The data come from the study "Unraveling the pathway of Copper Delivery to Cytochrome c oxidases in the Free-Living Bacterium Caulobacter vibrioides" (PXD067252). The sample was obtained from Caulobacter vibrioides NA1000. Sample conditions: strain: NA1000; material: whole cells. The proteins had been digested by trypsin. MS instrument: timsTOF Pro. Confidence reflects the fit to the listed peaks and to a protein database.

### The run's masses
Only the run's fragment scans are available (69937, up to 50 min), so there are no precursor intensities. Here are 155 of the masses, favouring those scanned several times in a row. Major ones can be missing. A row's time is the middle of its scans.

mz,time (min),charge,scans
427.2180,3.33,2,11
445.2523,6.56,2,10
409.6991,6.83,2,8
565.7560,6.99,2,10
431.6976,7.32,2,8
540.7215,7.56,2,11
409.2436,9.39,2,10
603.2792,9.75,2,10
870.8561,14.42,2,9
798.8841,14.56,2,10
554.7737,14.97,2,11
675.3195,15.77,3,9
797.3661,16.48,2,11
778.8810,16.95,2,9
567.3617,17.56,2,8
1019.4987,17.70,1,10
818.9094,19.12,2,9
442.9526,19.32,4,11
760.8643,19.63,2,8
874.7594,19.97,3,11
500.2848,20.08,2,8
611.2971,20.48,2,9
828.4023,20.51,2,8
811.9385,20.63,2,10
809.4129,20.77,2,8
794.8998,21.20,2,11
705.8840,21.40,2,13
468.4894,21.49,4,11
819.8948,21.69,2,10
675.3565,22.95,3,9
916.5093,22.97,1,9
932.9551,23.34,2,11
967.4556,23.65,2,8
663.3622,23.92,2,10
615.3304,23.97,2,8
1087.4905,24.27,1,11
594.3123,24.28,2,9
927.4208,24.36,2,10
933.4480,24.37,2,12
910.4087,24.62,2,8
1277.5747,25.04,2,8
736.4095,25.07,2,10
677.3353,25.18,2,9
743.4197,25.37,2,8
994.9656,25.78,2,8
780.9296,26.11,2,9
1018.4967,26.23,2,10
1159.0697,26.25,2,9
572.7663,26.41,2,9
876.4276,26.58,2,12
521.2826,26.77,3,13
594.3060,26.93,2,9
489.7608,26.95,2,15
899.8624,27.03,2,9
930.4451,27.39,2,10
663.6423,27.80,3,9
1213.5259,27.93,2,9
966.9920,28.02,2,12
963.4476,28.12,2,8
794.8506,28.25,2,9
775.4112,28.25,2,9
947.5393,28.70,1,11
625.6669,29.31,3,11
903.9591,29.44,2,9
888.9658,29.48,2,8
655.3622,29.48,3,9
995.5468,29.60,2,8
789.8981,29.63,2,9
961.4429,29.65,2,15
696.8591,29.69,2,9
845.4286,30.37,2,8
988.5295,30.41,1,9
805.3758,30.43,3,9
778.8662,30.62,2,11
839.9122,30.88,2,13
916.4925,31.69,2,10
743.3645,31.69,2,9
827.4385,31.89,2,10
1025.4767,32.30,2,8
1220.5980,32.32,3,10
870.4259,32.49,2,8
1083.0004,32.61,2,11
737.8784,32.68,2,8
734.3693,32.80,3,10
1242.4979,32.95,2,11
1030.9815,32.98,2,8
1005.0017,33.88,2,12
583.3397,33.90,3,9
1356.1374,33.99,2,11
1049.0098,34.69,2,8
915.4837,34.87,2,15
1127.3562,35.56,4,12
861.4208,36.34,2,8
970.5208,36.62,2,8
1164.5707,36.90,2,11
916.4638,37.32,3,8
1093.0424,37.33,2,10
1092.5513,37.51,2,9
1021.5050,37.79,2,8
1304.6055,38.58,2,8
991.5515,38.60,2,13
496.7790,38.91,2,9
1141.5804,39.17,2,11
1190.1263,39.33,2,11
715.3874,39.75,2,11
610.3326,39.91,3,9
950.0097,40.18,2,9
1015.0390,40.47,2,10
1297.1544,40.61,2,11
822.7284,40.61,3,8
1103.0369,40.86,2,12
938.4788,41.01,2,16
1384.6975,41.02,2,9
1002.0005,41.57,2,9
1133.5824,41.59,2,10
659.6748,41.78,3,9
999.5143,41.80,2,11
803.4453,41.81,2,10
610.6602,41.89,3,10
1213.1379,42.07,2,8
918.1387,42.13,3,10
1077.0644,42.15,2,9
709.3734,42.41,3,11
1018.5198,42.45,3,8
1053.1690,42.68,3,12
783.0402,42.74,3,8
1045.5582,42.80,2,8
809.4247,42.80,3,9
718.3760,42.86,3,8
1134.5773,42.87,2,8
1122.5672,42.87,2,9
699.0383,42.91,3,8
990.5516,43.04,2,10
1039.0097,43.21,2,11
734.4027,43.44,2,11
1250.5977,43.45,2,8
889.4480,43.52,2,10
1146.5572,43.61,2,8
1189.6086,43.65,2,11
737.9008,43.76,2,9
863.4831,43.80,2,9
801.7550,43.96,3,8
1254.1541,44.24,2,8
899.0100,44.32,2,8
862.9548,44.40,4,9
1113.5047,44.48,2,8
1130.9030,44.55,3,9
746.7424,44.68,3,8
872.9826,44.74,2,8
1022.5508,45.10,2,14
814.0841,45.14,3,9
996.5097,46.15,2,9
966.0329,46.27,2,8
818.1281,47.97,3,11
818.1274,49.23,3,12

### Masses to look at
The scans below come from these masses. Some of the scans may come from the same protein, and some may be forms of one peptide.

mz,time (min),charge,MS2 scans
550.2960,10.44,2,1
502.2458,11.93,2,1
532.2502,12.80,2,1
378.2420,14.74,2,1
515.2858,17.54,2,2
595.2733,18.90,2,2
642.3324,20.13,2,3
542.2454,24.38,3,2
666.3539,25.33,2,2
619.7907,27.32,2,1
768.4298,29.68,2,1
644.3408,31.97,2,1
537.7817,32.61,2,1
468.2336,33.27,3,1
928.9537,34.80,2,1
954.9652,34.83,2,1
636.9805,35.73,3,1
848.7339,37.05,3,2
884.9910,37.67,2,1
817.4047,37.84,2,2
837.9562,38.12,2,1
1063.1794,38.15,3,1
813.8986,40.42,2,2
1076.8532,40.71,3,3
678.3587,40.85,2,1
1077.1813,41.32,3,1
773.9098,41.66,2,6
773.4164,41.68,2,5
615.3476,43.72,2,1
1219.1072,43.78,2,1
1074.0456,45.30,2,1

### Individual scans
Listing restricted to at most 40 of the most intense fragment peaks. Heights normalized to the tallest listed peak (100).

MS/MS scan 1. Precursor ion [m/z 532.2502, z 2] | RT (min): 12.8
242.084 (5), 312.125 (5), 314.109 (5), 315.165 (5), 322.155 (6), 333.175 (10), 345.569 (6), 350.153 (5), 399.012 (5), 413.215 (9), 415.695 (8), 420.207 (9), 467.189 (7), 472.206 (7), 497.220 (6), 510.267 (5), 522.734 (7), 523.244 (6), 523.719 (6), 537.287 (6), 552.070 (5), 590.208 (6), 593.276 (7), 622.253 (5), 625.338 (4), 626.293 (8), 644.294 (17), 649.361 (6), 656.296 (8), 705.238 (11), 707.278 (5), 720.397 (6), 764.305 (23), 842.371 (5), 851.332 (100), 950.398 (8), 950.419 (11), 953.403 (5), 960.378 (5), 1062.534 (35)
Proposed peptide: LVSGDGDSADK
ID confidence: 0.99
Could also be: none found
From: Poly(3-hydroxyalkanoate) depolymerase (CCNA_00250, A0A0H3C4T8)
Assigned peaks: y3-H2O+ at 315.165 | y3+ at 333.175 | y4+ at 420.207 | y10-NH3++ at 467.189 | prec-H2O++ at 523.244 | b7+ at 644.294 | y7+ at 707.278 | y8+ at 764.305 | y9+ at 851.332 | y10+ at 950.398

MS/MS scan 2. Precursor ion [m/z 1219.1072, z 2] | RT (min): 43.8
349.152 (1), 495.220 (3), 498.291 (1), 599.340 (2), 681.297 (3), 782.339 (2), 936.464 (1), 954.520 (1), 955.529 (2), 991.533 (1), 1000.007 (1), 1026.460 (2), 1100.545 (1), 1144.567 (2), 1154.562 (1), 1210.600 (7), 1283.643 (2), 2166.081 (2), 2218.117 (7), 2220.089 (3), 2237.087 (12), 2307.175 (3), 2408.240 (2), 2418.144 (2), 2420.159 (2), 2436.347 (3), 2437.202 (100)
Proposed peptide: LSPTVTNQLAEEKPFTWFQSN
ID confidence: 0.99
Could also be: none found
From: Poly(3-hydroxyalkanoate) depolymerase (CCNA_00250, A0A0H3C4T8)
Assigned peaks: y4+ at 495.220 | b5+ at 498.291 | b6+ at 599.340 | y5+ at 681.297 | y6+ at 782.339 | b9+ at 954.520 | y8+ at 1026.460 | b19-H2O++ at 1100.545 | b20-NH3++ at 1144.567 | y9+ at 1154.562 | prec-NH3++ at 1210.600 | b12+ at 1283.643 | b19+ at 2218.117 | y19+ at 2237.087 | prec+ at 2437.202

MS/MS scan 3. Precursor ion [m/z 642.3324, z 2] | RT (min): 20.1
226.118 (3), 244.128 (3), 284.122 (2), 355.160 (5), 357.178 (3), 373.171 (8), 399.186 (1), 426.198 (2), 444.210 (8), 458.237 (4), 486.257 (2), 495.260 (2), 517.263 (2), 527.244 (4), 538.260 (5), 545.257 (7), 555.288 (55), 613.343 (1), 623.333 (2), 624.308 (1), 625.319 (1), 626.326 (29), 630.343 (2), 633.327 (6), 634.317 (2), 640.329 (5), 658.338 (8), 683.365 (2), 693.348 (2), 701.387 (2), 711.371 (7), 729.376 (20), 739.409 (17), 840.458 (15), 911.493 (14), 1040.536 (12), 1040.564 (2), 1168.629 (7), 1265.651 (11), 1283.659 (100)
Proposed peptide: DKEATLAPPGER
ID confidence: 0.99
Could also be: none found
From: Outer membrane protein assembly factor BamD (bamD, Q9A6U9)
Assigned peaks: b2-H2O+ at 226.118 | b2+ at 244.128 | int PGE at 284.122 | b3-H2O+ at 355.160 | b3+ at 373.171 | b4-H2O+ at 426.198 | b4+ at 444.210 | y4+ at 458.237 | a5+ at 517.263 | b5-H2O+ at 527.244 | y5-NH3+ at 538.260 | b5+ at 545.257 | y5+ at 555.288 | y6+ at 626.326 | a6+ at 630.343 | prec-H2O++ at 633.327 | b6-H2O+ at 640.329 | b6+ at 658.338 | a7+ at 701.387 | b7-H2O+ at 711.371 | b7+ at 729.376 | y7+ at 739.409 | y8+ at 840.458 | y9+ at 911.493 | y10+ at 1040.536 | y11+ at 1168.629 | prec+ at 1283.659

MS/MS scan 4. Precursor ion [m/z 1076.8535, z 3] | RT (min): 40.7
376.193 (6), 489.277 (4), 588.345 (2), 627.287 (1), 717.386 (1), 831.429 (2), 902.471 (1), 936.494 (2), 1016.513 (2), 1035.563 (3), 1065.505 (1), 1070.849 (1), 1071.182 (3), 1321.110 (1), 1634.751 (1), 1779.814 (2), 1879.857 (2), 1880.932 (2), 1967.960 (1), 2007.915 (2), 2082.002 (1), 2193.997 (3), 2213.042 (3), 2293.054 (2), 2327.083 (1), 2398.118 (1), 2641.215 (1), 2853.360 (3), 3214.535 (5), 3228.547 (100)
Proposed peptide: LNDHFPLVVWQTGSGTQSNMNANEVISNR
ID confidence: 0.99
Could also be: none found
From: Fumarate hydratase class II (fumC, Q9A6I5)
Assigned peaks: y3+ at 376.193 | y4+ at 489.277 | y5+ at 588.345 | b5+ at 627.287 | y6+ at 717.386 | y7+ at 831.429 | y8+ at 902.471 | b8+ at 936.494 | y9+ at 1016.513 | b9+ at 1035.563 | prec-H2O+++ at 1070.849 | prec-NH3+++ at 1071.182 | b24++ at 1321.110 | y15+ at 1634.751 | y18+ at 1879.857 | b17+ at 1880.932 | b18+ at 1967.960 | y19+ at 2007.915 | b19+ at 2082.002 | y20+ at 2193.997 | b20+ at 2213.042 | y21+ at 2293.054 | b21+ at 2327.083 | b22+ at 2398.118 | b24+ at 2641.215 | b26+ at 2853.360 | prec+ at 3228.547

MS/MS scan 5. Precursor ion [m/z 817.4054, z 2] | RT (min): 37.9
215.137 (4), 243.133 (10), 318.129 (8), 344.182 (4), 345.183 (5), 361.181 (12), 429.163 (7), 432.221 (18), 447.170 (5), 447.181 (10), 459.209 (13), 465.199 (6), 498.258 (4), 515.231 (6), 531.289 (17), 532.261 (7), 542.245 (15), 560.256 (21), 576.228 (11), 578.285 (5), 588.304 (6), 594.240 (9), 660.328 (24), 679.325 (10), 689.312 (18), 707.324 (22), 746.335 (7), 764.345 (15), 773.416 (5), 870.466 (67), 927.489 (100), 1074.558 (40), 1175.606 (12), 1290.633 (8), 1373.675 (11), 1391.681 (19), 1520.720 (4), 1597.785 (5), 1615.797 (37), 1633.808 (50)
Proposed peptide: IETDTFGPIEVAADR
ID confidence: 0.99
Could also be: none found
From: Fumarate hydratase class II (fumC, Q9A6I5)
Assigned peaks: a2+ at 215.137 | b2+ at 243.133 | int TDT at 318.129 | b3+ at 344.182 | y3+ at 361.181 | y4+ at 432.221 | int ETDT at 447.170 | b4+ at 459.209 | int TDTF at 465.199 | y5+ at 531.289 | a5+ at 532.261 | b5-H2O+ at 542.245 | b5+ at 560.256 | y11++ at 588.304 | y6+ at 660.328 | a6+ at 679.325 | b6-H2O+ at 689.312 | b6+ at 707.324 | b7-H2O+ at 746.335 | b7+ at 764.345 | y7+ at 773.416 | y8+ at 870.466 | y9+ at 927.489 | y10+ at 1074.558 | y11+ at 1175.606 | y12+ at 1290.633 | y13-H2O+ at 1373.675 | y13+ at 1391.681 | y14+ at 1520.720 | prec+ at 1633.808

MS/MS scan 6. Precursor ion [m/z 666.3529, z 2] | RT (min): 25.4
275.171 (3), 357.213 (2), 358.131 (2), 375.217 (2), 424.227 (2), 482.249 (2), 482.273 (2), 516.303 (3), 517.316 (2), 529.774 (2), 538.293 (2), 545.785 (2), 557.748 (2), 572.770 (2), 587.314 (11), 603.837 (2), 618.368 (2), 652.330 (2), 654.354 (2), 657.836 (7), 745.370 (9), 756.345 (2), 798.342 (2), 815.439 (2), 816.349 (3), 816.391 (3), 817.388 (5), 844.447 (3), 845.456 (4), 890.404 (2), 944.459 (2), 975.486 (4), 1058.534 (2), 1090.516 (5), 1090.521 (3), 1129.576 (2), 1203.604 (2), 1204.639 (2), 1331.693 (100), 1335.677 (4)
Proposed peptide: KIDMVNDQLAGK
ID confidence: 0.99
Could also be: none found
From: Outer membrane protein assembly factor BamD (bamD, Q9A6U9)
Assigned peaks: y3+ at 275.171 | b3+ at 357.213 | b5+ at 587.314 | prec-NH3++ at 657.836 | y7+ at 745.370 | b7+ at 816.391 | y8+ at 844.447 | b8+ at 944.459 | y9+ at 975.486 | y10+ at 1090.521 | y11+ at 1203.604 | prec+ at 1331.693

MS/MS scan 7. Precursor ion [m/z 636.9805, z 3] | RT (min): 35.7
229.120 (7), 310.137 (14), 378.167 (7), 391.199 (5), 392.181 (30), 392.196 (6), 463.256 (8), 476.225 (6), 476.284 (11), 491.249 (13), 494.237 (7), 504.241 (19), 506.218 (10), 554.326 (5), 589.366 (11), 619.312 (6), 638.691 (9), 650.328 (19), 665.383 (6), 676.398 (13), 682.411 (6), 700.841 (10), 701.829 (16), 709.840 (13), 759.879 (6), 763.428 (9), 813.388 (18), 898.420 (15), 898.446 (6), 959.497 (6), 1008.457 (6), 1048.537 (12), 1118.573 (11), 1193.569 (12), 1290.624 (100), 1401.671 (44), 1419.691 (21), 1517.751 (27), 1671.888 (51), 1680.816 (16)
Proposed peptide: LDYVQPSVGHYGVFN[+0.9840]GR
ID confidence: 0.90
Could also be: none found
From: Poly(3-hydroxyalkanoate) depolymerase (CCNA_00250, A0A0H3C4T8)
Assigned peaks: b2+ at 229.120 | int DYV at 378.167 | int YVQ at 391.199 | b3+ at 392.181 | a4+ at 463.256 | y4-H2O+ at 476.225 | b4+ at 491.249 | y4+ at 494.237 | y9++ at 504.241 | b5+ at 619.312 | y6+ at 650.328 | y13-H2O++ at 700.841 | y13++ at 709.840 | y7+ at 813.388 | y16++ at 898.420 | b9+ at 959.497 | y11+ at 1193.569 | y12+ at 1290.624 | y13-NH3+ at 1401.671 | y14+ at 1517.751 | y15+ at 1680.816

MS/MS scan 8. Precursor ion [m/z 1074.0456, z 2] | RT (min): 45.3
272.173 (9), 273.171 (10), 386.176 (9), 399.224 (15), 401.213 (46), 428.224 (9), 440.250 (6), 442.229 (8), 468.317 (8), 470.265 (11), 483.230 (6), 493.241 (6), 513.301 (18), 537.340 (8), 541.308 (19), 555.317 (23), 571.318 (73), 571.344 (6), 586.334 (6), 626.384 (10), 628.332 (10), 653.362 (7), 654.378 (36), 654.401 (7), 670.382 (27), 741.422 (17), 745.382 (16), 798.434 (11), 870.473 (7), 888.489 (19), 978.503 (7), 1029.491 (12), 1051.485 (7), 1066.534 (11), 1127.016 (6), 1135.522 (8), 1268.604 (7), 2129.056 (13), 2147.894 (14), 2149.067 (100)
Proposed peptide: LVADAAISFTDNC[+57.0215]VVGIEPR
ID confidence: 0.99
Could also be: none found
From: Fumarate hydratase class II (fumC, Q9A6I5)
Assigned peaks: y2+ at 272.173 | b4+ at 399.224 | y3+ at 401.213 | b5+ at 470.265 | a6+ at 513.301 | b6+ at 541.308 | y5+ at 571.318 | y6-NH3+ at 653.362 | b7+ at 654.378 | y6+ at 670.382 | b8+ at 741.422 | b9-H2O+ at 870.473 | b9+ at 888.489

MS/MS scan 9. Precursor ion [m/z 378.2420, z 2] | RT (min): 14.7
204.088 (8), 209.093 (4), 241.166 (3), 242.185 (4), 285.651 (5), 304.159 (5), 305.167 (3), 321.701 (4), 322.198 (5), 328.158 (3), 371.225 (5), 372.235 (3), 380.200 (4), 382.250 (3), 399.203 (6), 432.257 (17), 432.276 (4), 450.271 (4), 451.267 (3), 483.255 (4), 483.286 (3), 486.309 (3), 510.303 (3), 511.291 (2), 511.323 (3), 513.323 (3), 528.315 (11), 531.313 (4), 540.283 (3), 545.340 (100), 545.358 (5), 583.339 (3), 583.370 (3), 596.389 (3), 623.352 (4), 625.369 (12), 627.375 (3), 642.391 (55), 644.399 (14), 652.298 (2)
Proposed peptide: no confident match

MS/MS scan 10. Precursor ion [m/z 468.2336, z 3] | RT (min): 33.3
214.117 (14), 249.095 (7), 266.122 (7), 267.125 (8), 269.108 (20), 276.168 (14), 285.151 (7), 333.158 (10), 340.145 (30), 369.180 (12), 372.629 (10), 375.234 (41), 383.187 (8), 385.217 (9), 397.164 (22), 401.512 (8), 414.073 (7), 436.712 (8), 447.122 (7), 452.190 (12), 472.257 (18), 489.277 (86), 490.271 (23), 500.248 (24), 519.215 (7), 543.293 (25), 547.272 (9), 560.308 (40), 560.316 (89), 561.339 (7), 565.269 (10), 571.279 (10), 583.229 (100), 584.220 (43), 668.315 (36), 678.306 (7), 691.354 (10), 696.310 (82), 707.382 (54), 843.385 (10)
Proposed peptide: MHAGADLFANVTR
ID confidence: 0.99
Could also be: none found
From: Poly(3-hydroxyalkanoate) depolymerase (CCNA_00250, A0A0H3C4T8)
Assigned peaks: int NV at 214.117 | b2+ at 269.108 | y2+ at 276.168 | int FAN at 333.158 | b3+ at 340.145 | y3+ at 375.234 | b4+ at 397.164 | y4-NH3+ at 472.257 | y4+ at 489.277 | y5-NH3+ at 543.293 | y5+ at 560.316 | b6+ at 583.229 | a7+ at 668.315 | b7-H2O+ at 678.306 | b7+ at 696.310 | y6+ at 707.382 | b8+ at 843.385

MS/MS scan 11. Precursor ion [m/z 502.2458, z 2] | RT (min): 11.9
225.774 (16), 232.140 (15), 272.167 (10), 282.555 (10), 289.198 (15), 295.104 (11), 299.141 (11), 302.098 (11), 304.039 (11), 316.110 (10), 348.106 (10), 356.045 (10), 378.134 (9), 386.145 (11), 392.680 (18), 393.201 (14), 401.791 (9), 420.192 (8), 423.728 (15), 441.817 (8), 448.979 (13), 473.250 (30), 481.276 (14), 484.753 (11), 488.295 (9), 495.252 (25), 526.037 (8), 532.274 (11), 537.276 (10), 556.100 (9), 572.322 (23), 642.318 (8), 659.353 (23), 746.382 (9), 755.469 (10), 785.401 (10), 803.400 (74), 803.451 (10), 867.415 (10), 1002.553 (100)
Proposed peptide: AEGSSVSNPR
ID confidence: 0.99
Could also be: none found
From: tRNA(Ile)-lysidine synthase (tilS, Q9A3H7)
Assigned peaks: y2+ at 272.167 | y8-H2O++ at 393.201 | y4+ at 473.250 | y5+ at 572.322 | y6-NH3+ at 642.318 | y6+ at 659.353 | y7+ at 746.382 | y8-H2O+ at 785.401 | y8+ at 803.400

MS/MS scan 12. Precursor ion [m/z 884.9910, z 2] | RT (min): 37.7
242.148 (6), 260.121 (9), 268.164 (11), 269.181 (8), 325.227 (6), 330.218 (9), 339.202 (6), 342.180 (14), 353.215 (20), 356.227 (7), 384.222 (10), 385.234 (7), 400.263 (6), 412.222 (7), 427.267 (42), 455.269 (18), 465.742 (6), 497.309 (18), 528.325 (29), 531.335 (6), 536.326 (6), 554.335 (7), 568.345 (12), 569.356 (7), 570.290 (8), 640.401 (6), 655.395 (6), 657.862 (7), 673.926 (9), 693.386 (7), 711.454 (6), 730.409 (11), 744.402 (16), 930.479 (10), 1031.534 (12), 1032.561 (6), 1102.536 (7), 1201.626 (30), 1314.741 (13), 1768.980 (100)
Proposed peptide: ALGAAALGLTWTDQKPR
ID confidence: 0.99
Could also be: none found
From: tRNA(Ile)-lysidine synthase (tilS, Q9A3H7)
Assigned peaks: b3+ at 242.148 | a5+ at 356.227 | b5+ at 384.222 | y3+ at 400.263 | a6+ at 427.267 | b6+ at 455.269 | y4+ at 528.325 | b7+ at 568.345 | y11++ at 657.862 | y12++ at 693.386 | y6+ at 744.402 | y7+ at 930.479 | y8+ at 1031.534 | y10+ at 1201.626 | y11+ at 1314.741 | prec+ at 1768.980

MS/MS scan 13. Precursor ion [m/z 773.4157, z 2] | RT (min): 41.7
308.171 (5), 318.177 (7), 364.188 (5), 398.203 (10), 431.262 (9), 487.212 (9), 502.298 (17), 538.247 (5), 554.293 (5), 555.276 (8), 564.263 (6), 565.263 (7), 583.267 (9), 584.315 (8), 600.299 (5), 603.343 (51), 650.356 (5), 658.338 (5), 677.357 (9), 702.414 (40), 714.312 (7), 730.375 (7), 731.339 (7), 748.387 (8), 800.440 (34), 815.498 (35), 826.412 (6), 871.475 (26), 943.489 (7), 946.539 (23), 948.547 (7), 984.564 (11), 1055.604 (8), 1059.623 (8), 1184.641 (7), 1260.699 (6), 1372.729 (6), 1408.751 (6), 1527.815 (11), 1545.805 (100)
Proposed peptide: GVENSLMLVTALNGK
ID confidence: 0.99
Could also be: none found
From: Fumarate hydratase class II (fumC, Q9A6I5)
Assigned peaks: y3+ at 318.177 | y4+ at 431.262 | b5+ at 487.212 | y5+ at 502.298 | b6-NH3+ at 583.267 | b6+ at 600.299 | y6+ at 603.343 | y7+ at 702.414 | b7-NH3+ at 714.312 | b7+ at 731.339 | y8+ at 815.498 | b8-H2O+ at 826.412 | b9+ at 943.489 | y9+ at 946.539 | y10+ at 1059.623 | y12+ at 1260.699
Probable co-eluting peptide: TYVEALAPFGLNPR [z=2] - b3+ at 364.188 | b5+ at 564.263 | b7+ at 748.387 | y7+ at 800.440 | y8+ at 871.475 | y9+ at 984.564 | y10+ at 1055.604 | y11+ at 1184.641

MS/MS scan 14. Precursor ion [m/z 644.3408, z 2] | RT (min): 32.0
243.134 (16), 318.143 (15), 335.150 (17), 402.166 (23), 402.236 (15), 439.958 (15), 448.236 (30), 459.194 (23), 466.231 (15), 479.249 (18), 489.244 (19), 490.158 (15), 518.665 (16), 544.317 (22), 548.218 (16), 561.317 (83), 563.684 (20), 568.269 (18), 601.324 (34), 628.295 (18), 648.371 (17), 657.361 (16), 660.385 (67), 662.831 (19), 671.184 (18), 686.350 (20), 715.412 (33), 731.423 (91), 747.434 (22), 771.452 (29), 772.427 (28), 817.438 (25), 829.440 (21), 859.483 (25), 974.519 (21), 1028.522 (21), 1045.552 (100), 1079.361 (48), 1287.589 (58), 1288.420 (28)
Proposed peptide: IEADQAVLIC[+57.0215]R
ID confidence: 0.99
Could also be: none found
From: tRNA(Ile)-lysidine synthase (tilS, Q9A3H7)
Assigned peaks: b2+ at 243.134 | y2+ at 335.150 | y3+ at 448.236 | y8-NH3++ at 479.249 | y4+ at 561.317 | b6+ at 628.295 | y5+ at 660.385 | y6+ at 731.423 | y7+ at 859.483 | y8+ at 974.519 | y9-NH3+ at 1028.522 | y9+ at 1045.552

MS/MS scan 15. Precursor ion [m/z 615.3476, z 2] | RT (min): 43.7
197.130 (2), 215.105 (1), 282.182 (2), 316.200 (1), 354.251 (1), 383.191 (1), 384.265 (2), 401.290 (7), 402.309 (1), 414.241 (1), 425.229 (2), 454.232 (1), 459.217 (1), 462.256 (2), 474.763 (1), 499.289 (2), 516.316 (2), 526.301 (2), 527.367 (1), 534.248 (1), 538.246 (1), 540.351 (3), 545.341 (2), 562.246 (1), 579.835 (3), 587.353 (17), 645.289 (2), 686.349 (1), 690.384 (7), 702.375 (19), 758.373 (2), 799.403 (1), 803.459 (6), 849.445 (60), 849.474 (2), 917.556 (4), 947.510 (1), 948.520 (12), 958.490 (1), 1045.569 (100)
Proposed peptide: unknown

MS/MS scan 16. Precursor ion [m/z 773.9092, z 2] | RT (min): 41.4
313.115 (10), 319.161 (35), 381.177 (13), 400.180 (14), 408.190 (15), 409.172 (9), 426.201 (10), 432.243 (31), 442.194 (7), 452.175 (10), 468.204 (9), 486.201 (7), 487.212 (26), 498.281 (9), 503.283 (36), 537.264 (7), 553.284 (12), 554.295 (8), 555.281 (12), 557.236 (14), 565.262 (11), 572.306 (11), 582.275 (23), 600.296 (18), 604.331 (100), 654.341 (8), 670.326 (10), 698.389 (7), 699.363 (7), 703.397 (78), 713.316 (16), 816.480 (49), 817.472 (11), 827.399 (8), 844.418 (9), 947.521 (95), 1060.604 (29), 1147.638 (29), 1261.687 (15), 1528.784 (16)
Relative to scan 13, the neutral mass is about 0.99 Da heavier. The peaks in common include scan 13's b5+ and b6+. Moved by the same mass: scan 13's y3+ to 319.161, y4+ to 432.243, y5+ to 503.283, y6+ to 604.331, y7+ to 703.397.
Proposed peptide: GVENSLMLVTALN[+0.9840]GK
ID confidence: 0.95
Could also be: none found
From: Fumarate hydratase class II (fumC, Q9A6I5)
Assigned peaks: y3+ at 319.161 | b4+ at 400.180 | y4+ at 432.243 | b5+ at 487.212 | y5+ at 503.283 | a6+ at 572.306 | b6+ at 600.296 | y6+ at 604.331 | y7+ at 703.397 | y8+ at 816.480 | b8-NH3+ at 827.399 | b8+ at 844.418 | y9+ at 947.521 | y10+ at 1060.604 | y11+ at 1147.638 | y12+ at 1261.687

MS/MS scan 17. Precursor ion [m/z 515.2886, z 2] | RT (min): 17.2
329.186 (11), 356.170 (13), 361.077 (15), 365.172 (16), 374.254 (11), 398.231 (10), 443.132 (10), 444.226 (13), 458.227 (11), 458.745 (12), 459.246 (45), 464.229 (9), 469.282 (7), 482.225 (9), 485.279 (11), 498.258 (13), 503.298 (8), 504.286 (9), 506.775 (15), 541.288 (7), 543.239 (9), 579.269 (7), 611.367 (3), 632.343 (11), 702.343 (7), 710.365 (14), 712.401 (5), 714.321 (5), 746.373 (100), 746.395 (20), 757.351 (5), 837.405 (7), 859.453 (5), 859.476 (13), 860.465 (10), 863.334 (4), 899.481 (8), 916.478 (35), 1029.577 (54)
Proposed peptide: IGLNEEAKR
ID confidence: 0.50
Could also be: LGLNEEAKR (prob. 0.50)
Mass alone cannot separate the I and L versions.
From: Outer membrane protein assembly factor BamD (bamD, Q9A6U9)
Assigned peaks (top candidate): y3+ at 374.254 | int EEAK at 458.227 | y8++ at 458.745 | y4-H2O+ at 485.279 | y4+ at 503.298 | prec-NH3++ at 506.775 | y5+ at 632.343 | y6+ at 746.373 | y7+ at 859.453 | y8+ at 916.478

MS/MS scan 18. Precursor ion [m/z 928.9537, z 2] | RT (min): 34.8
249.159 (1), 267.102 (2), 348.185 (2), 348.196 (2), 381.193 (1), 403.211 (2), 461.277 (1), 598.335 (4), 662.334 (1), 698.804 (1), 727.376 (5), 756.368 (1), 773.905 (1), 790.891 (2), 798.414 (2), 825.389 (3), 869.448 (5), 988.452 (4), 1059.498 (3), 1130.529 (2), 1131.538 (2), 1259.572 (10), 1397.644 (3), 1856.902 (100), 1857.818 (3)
Proposed peptide: LYALHEAAYYASTPMR
ID confidence: 0.99
Could also be: none found
From: Poly(3-hydroxyalkanoate) depolymerase (CCNA_00250, A0A0H3C4T8)
Assigned peaks: a2+ at 249.159 | b3+ at 348.196 | y3+ at 403.211 | b4+ at 461.277 | b5+ at 598.335 | y6+ at 662.334 | b6+ at 727.376 | y14++ at 790.891 | b7+ at 798.414 | y7+ at 825.389 | b8+ at 869.448 | y8+ at 988.452 | y9+ at 1059.498 | y10+ at 1130.529 | y10+ M+1 at 1131.538 | y11+ at 1259.572 | prec+ at 1856.902

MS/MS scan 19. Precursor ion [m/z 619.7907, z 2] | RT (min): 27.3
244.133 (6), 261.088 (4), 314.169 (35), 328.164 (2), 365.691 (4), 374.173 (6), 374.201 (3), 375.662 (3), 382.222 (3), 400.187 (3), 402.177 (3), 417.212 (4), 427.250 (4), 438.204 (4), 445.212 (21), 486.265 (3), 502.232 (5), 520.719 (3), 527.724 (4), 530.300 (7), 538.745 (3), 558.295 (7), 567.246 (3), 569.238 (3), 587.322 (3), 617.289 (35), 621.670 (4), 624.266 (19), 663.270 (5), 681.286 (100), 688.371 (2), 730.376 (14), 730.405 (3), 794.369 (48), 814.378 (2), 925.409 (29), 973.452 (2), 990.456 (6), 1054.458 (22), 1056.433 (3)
Proposed peptide: AIEMLGGEM[+15.9949]GSK
ID confidence: 0.99
Could also be: none found
From: Fumarate hydratase class II (fumC, Q9A6I5)
Assigned peaks: int EM at 261.088 | b3+ at 314.169 | int IEM at 374.173 | y4-CH4SO+ at 374.201 | y4+ at 438.204 | b4+ at 445.212 | y10++ at 527.724 | a5+ at 530.300 | b5+ at 558.295 | y5+ at 567.246 | y7-CH4SO+ at 617.289 | y6+ at 624.266 | y7-H2O+ at 663.270 | y7+ at 681.286 | y8-CH4SO+ at 730.376 | y8+ at 794.369 | y9+ at 925.409 | y10-CH4SO+ at 990.456 | y10+ at 1054.458

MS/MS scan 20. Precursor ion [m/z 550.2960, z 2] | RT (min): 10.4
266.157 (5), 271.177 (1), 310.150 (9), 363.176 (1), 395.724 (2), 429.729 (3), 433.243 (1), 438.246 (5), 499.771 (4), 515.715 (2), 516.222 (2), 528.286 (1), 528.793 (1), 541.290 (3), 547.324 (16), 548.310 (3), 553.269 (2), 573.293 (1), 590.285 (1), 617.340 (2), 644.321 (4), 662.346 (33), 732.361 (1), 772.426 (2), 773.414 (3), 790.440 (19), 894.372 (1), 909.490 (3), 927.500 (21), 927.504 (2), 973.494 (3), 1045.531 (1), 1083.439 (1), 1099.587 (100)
Proposed peptide: TAHKN[+0.9840]GTTLR
ID confidence: 0.99
Could also be: none found
From: Fumarate hydratase class II (fumC, Q9A6I5)
Assigned peaks: y2-NH3+ at 271.177 | b3+ at 310.150 | y7++ at 395.724 | b4+ at 438.246 | y9++ at 499.771 | prec-H2O++ at 541.290 | y5+ at 547.324 | b5+ at 553.269 | y6+ at 662.346 | y7-H2O+ at 772.426 | y7-NH3+ at 773.414 | y7+ at 790.440 | y8-H2O+ at 909.490 | y8+ at 927.500 | prec+ at 1099.587

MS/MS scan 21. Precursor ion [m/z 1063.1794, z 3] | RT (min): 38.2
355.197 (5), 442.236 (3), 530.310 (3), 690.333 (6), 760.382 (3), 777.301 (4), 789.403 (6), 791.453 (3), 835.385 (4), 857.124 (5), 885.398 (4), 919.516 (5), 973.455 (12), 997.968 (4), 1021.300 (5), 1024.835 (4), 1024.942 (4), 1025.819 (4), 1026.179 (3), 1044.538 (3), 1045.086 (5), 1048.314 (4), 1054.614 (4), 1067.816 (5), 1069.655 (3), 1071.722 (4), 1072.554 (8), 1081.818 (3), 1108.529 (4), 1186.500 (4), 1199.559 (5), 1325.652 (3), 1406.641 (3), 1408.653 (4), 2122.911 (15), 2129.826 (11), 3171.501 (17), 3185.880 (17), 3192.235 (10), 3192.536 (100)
Proposed peptide: N[+0.9840]GTTLREEAVGGGYLTNEEFEQYVRPEK
ID confidence: 0.50
Could also be: none found
From: Fumarate hydratase class II (fumC, Q9A6I5), if the peptide is right
Assigned peaks: y3-H2O+ at 355.197 | b15++ at 760.382 | y6+ at 791.453 | b8-NH3+ at 885.398 | y7+ at 919.516 | b9+ at 973.455 | a10+ at 1044.538 | b10+ at 1072.554 | y21-NH3++ at 1199.559 | b14+ at 1406.641

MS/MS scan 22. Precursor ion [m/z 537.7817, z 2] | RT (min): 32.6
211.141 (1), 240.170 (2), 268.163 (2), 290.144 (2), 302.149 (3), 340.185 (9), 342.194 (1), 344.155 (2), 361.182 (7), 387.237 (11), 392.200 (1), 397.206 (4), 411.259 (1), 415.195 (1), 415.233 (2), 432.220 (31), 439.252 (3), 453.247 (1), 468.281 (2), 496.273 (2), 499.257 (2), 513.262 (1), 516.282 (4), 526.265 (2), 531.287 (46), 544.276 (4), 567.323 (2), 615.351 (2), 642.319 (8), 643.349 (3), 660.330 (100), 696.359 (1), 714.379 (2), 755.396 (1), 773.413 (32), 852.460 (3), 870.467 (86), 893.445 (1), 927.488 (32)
Compared with scan 5, the neutral mass is about 559.25 Da lighter. Shared peaks include that scan's y3+, y4+, y5+, y6+, y7+, y8+ and y9+.
Proposed peptide: FGPIEVAADR
ID confidence: 0.99
Could also be: none found
From: Fumarate hydratase class II (fumC, Q9A6I5)
Assigned peaks: int GPI at 268.163 | y2+ at 290.144 | b3+ at 302.149 | int PIE at 340.185 | y3-NH3+ at 344.155 | y3+ at 361.182 | a4+ at 387.237 | int GPIE at 397.206 | y4-NH3+ at 415.195 | b4+ at 415.233 | y4+ at 432.220 | int PIEV at 439.252 | a5+ at 516.282 | b5-H2O+ at 526.265 | y5+ at 531.287 | b5+ at 544.276 | a6+ at 615.351 | y6-H2O+ at 642.319 | b6+ at 643.349 | y6+ at 660.330 | b7+ at 714.379 | y7+ at 773.413 | y8-H2O+ at 852.460 | y8+ at 870.467 | y9+ at 927.488

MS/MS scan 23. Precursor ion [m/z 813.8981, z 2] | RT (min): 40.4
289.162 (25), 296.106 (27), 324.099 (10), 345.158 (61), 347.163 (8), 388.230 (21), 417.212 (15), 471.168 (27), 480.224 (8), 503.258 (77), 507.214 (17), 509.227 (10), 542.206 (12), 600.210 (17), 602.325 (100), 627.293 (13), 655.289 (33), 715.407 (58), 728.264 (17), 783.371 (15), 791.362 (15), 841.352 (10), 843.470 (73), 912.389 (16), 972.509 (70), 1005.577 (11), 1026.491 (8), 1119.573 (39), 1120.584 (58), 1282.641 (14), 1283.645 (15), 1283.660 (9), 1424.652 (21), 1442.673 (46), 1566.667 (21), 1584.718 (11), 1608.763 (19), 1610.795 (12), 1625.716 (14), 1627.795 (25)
Proposed peptide: AIC[+57.0215]YFEQIVDVNR
ID confidence: 0.99
Could also be: none found
From: Outer membrane protein assembly factor BamD (bamD, Q9A6U9)
Assigned peaks: y2+ at 289.162 | int C[+57.0215]Y-CO at 296.106 | int C[+57.0215]Y at 324.099 | b3+ at 345.158 | y3+ at 388.230 | int C[+57.0215]YF at 471.168 | y4+ at 503.258 | int C[+57.0215]YFE at 600.210 | y5+ at 602.325 | a5+ at 627.293 | b5+ at 655.289 | y6+ at 715.407 | y7+ at 843.470 | b7+ at 912.389 | y8+ at 972.509 | y9+ at 1119.573 | y10+ at 1282.641 | y10+ M+1 at 1283.645 | y11-H2O+ at 1424.652 | y11+ at 1442.673

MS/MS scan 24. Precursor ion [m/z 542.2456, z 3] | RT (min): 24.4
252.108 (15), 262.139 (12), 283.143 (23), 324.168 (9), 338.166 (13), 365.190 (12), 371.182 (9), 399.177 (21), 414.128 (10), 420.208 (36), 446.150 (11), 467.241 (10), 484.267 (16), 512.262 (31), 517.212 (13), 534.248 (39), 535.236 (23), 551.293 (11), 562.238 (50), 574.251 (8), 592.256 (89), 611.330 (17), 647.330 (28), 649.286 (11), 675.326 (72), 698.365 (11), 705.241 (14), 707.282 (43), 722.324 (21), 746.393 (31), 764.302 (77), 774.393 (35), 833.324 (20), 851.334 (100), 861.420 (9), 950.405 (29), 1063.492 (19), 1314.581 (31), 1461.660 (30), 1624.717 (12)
Compared with scan 1, the neutral mass is about 561.23 Da heavier. The peaks in common include scan 1's y4+, y7+, y8+, y9+ and y10+.
Proposed peptide: YFNHLVSGDGDSADK
ID confidence: 0.99
Could also be: none found
From: Poly(3-hydroxyalkanoate) depolymerase (CCNA_00250, A0A0H3C4T8)
Assigned peaks: int NH at 252.108 | y2+ at 262.139 | a2+ at 283.143 | b5++ at 338.166 | int NHL at 365.190 | int FNH at 399.177 | y4+ at 420.208 | int FNHL at 512.262 | a4+ at 534.248 | y5+ at 535.236 | b4+ at 562.238 | y6-H2O+ at 574.251 | y6+ at 592.256 | a5+ at 647.330 | y13-NH3++ at 649.286 | b5+ at 675.326 | y7+ at 707.282 | y14-H2O++ at 722.324 | a6+ at 746.393 | y8+ at 764.302 | b6+ at 774.393 | y9-H2O+ at 833.324 | y9+ at 851.334 | b7+ at 861.420 | y10+ at 950.405 | y11+ at 1063.492 | y13+ at 1314.581 | y14+ at 1461.660 | prec+ at 1624.717

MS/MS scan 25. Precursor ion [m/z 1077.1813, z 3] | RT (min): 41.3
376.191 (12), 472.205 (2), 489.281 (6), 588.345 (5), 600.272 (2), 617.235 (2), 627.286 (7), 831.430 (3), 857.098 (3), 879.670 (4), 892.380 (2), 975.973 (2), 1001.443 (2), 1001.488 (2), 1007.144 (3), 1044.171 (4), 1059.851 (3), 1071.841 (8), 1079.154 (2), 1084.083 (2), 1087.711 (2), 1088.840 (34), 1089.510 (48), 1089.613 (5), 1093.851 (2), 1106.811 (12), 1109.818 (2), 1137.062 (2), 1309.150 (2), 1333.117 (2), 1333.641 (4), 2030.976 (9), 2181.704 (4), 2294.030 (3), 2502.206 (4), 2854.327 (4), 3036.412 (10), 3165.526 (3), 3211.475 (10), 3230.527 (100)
Proposed peptide: LNDHFPLVVWQ[+0.9840]TGSGTQSNMNANEVISNR
ID confidence: 0.20
Could also be: LNDHFPLVVWQTGSGTQSN[+0.9840]MNANEVISNR (prob. 0.15); LNDHFPLVVWQTGSGTQSNMN[+0.9840]ANEVISNR (prob. 0.10); LNDHFPLVVWQTGSGTQ[+0.9840]SNMNANEVISNR (prob. 0.10)
The doubt is over which residue is modified.
From: Fumarate hydratase class II (fumC, Q9A6I5), if the peptide is right
Assigned peaks (top candidate): y3+ at 376.191 | y4+ at 489.281 | y5+ at 588.345 | b5+ at 627.286 | y7+ at 831.430 | b18-H2O++ at 975.973 | b11-NH3+ at 1333.641 | y21+ at 2294.030 | b26+ at 2854.327

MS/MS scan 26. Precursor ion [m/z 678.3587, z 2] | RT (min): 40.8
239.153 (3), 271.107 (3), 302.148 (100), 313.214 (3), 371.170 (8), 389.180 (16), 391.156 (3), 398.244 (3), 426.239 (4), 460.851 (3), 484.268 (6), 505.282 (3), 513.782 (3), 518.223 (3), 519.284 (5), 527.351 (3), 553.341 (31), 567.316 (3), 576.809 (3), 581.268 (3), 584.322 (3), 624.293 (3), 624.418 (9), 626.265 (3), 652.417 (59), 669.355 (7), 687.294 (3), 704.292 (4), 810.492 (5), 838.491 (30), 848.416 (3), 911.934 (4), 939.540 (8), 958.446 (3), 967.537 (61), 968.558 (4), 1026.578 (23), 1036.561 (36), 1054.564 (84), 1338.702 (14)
Proposed peptide: VRPTVVWESPW
ID confidence: 0.99
Could also be: none found
From: Poly(3-hydroxyalkanoate) depolymerase (CCNA_00250, A0A0H3C4T8)
Assigned peaks: b2-NH3+ at 239.153 | y2+ at 302.148 | y3-H2O+ at 371.170 | y3+ at 389.180 | b8++ at 484.268 | y4+ at 518.223 | b5+ at 553.341 | a6+ at 624.418 | b6+ at 652.417 | prec-H2O++ at 669.355 | y5+ at 704.292 | a7+ at 810.492 | b7+ at 838.491 | a8+ at 939.540 | b8+ at 967.537 | b9-H2O+ at 1036.561 | b9+ at 1054.564

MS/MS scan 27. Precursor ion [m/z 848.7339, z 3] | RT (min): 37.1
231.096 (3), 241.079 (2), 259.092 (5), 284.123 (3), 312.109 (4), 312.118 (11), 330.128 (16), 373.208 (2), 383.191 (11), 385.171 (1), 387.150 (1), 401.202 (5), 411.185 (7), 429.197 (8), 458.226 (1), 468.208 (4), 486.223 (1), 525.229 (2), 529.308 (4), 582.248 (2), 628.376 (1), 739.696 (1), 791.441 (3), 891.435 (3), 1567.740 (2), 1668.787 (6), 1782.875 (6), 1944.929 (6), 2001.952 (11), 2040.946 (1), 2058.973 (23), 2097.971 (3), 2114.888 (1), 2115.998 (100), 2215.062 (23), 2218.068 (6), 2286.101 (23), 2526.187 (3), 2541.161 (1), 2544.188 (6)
Proposed peptide: EEAVGGGYLTNEEFEQYVRPEK
ID confidence: 0.99
Could also be: none found
From: Fumarate hydratase class II (fumC, Q9A6I5)
Assigned peaks: a2+ at 231.096 | b2-H2O+ at 241.079 | b2+ at 259.092 | b3-H2O+ at 312.118 | b3+ at 330.128 | y3+ at 373.208 | a4+ at 401.202 | b4-H2O+ at 411.185 | b4+ at 429.197 | a5+ at 458.226 | b5-H2O+ at 468.208 | b5+ at 486.223 | b6-H2O+ at 525.229 | y4+ at 529.308 | b7-H2O+ at 582.248 | y5+ at 628.376 | y6+ at 791.441 | y14++ at 891.435 | y12+ at 1567.740 | y13+ at 1668.787 | y15+ at 1944.929 | y16+ at 2001.952 | y17-H2O+ at 2040.946 | y17+ at 2058.973 | y18-H2O+ at 2097.971 | y18+ at 2115.998 | y19+ at 2215.062 | y20+ at 2286.101 | prec+ at 2544.188

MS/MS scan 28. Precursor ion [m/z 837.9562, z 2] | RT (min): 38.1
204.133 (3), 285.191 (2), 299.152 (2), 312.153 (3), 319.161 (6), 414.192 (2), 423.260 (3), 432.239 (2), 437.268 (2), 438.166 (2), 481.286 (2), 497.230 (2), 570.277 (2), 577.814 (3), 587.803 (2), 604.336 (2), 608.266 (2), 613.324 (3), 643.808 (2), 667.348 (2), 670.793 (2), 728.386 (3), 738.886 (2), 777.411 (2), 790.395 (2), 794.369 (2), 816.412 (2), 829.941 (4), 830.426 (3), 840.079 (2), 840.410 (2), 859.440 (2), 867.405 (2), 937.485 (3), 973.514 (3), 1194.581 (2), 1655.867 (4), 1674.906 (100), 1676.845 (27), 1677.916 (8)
Proposed peptide: KGVENSLMLVTALN[+0.9840]GK
ID confidence: 0.40
Could also be: none found
From: Fumarate hydratase class II (fumC, Q9A6I5), if the peptide is right
Assigned peaks: y2+ at 204.133 | b3+ at 285.191 | y3+ at 319.161 | y4+ at 432.239 | b11-H2O++ at 577.814 | y6+ at 604.336 | b12-H2O++ at 613.324 | b7+ at 728.386 | b8+ at 859.440 | prec+ at 1674.906

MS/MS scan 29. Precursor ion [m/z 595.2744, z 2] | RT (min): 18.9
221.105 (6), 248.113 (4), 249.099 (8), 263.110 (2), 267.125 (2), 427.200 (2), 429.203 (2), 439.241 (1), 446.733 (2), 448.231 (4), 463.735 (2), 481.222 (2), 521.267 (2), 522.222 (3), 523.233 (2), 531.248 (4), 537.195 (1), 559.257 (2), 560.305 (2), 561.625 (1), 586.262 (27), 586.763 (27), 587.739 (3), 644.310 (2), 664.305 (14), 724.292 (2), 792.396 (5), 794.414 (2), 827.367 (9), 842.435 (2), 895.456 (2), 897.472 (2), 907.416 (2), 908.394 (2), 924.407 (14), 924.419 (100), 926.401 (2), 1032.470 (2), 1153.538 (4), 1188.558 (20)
Proposed peptide: QHPYSEWSR
ID confidence: 0.99
Could also be: none found
From: Outer membrane protein assembly factor BamD (bamD, Q9A6U9)
Assigned peaks: b2-H2O+ at 248.113 | b2-NH3+ at 249.099 | y3+ at 448.231 | y8++ at 531.248 | y4-H2O+ at 559.257 | prec-H2O++ at 586.262 | prec-NH3++ at 586.763 | y5+ at 664.305 | y6+ at 827.367 | y7+ at 924.419

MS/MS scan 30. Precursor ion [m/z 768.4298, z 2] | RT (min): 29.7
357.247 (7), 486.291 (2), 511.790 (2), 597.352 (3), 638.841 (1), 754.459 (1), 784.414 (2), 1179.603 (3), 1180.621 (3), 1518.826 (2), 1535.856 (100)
Proposed peptide: LNDNGLRPAVEPLK
ID confidence: 0.90
Could also be: none found
From: Outer membrane protein assembly factor BamD (bamD, Q9A6U9)
Assigned peaks: y3+ at 357.247 | y4+ at 486.291 | y11++ at 597.352 | b12++ at 638.841 | b11+ at 1179.603 | prec+ at 1535.856

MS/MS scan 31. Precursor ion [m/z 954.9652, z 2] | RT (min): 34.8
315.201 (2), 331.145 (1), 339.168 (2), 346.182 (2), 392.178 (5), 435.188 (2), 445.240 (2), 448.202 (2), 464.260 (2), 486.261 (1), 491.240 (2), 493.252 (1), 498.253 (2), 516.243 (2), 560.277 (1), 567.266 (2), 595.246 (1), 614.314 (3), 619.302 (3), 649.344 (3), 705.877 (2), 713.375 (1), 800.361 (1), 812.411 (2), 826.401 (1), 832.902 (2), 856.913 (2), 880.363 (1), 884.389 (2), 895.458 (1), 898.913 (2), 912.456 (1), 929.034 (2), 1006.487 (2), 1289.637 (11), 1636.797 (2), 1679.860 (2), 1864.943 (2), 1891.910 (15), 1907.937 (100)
Proposed peptide: LDYVQPSVGHYGVFNGR at M+1
ID confidence: 0.60
Could also be: LDYVQ[+0.9840]PSVGHYGVFNGR (prob. 0.30)
Either deamidation, or the instrument picked a heavier isotope.
From: Poly(3-hydroxyalkanoate) depolymerase (CCNA_00250, A0A0H3C4T8)
Assigned peaks (top candidate): y3+ at 346.182 | b3+ at 392.178 | y4+ at 493.252 | b5+ at 619.302 | y6+ at 649.344 | y7+ at 812.411 | y9+ at 1006.487 | y12+ at 1289.637 | y15+ at 1679.860 | prec+ at 1907.937

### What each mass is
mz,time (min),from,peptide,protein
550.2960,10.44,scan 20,TAHKN[+0.9840]GTTLR,fumC
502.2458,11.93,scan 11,AEGSSVSNPR,tilS
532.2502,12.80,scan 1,LVSGDGDSADK,Poly(3-hydroxyalkanoate) depolymerase (A0A0H3C4T8)
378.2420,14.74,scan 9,unknown,-
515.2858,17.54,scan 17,IGLNEEAKR (I or L uncertain),bamD
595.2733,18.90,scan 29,QHPYSEWSR,bamD
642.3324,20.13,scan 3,DKEATLAPPGER,bamD
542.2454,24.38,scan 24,YFNHLVSGDGDSADK,Poly(3-hydroxyalkanoate) depolymerase (A0A0H3C4T8)
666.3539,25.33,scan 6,KIDMVNDQLAGK,bamD
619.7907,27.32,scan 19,AIEMLGGEM[+15.9949]GSK,fumC
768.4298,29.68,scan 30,LNDNGLRPAVEPLK,bamD
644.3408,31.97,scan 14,IEADQAVLIC[+57.0215]R,tilS
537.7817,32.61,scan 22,FGPIEVAADR,fumC
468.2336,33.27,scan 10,MHAGADLFANVTR,Poly(3-hydroxyalkanoate) depolymerase (A0A0H3C4T8)
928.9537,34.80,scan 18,LYALHEAAYYASTPMR,Poly(3-hydroxyalkanoate) depolymerase (A0A0H3C4T8)
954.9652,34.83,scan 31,LDYVQPSVGHYGVFNGR at M+1 (uncertain),Poly(3-hydroxyalkanoate) depolymerase (A0A0H3C4T8)
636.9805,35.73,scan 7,LDYVQPSVGHYGVFN[+0.9840]GR,Poly(3-hydroxyalkanoate) depolymerase (A0A0H3C4T8)
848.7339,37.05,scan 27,EEAVGGGYLTNEEFEQYVRPEK,fumC
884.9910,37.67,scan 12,ALGAAALGLTWTDQKPR,tilS
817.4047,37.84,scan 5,IETDTFGPIEVAADR,fumC
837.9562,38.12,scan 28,KGVENSLMLVTALN[+0.9840]GK (only a guess),"fumC, if the peptide is right"
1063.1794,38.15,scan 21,N[+0.9840]GTTLREEAVGGGYLTNEEFEQYVRPEK (uncertain),"fumC, if the peptide is right"
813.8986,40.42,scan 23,AIC[+57.0215]YFEQIVDVNR,bamD
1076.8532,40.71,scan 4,LNDHFPLVVWQTGSGTQSNMNANEVISNR,fumC
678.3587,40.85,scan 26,VRPTVVWESPW,Poly(3-hydroxyalkanoate) depolymerase (A0A0H3C4T8)
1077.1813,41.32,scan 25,LNDHFPLVVWQ[+0.9840]TGSGTQSNMNANEVISNR (only a guess),"fumC, if the peptide is right"
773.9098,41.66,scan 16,GVENSLMLVTALN[+0.9840]GK,fumC
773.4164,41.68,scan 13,GVENSLMLVTALNGK,fumC
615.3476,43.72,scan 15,unknown,-
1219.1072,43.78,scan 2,LSPTVTNQLAEEKPFTWFQSN,Poly(3-hydroxyalkanoate) depolymerase (A0A0H3C4T8)
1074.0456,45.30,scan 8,LVADAAISFTDNC[+57.0215]VVGIEPR,fumC

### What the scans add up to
- Scans 1, 2, 7, 10, 18, 24, 26 and 31: 7 peptides of Poly(3-hydroxyalkanoate) depolymerase (CCNA_00250, A0A0H3C4T8). These scans cover residues 2-17, 43-55, 76-86, 218-238, 279-293 and 379-395 of its 420 residues.
- Scans 3, 6, 17, 23, 29 and 30: 6 peptides of Outer membrane protein assembly factor BamD (bamD, Q9A6U9). These scans cover residues 70-78, 122-134, 165-176, 224-232, 254-267 and 282-293 of its 305 residues.
- Scans 4, 5, 8, 13, 16, 19, 20, 22 and 27: 8 peptides of Fumarate hydratase class II (fumC, Q9A6I5). These scans cover residues 6-20, 85-125, 375-394, 401-415 and 427-458 of its 463 residues. Scans 21, 25 and 28 may belong here too.
- Scans 11, 12 and 14: 3 peptides of tRNA(Ile)-lysidine synthase (tilS, Q9A3H7). These scans cover residues 76-92, 136-145 and 281-291 of its 408 residues.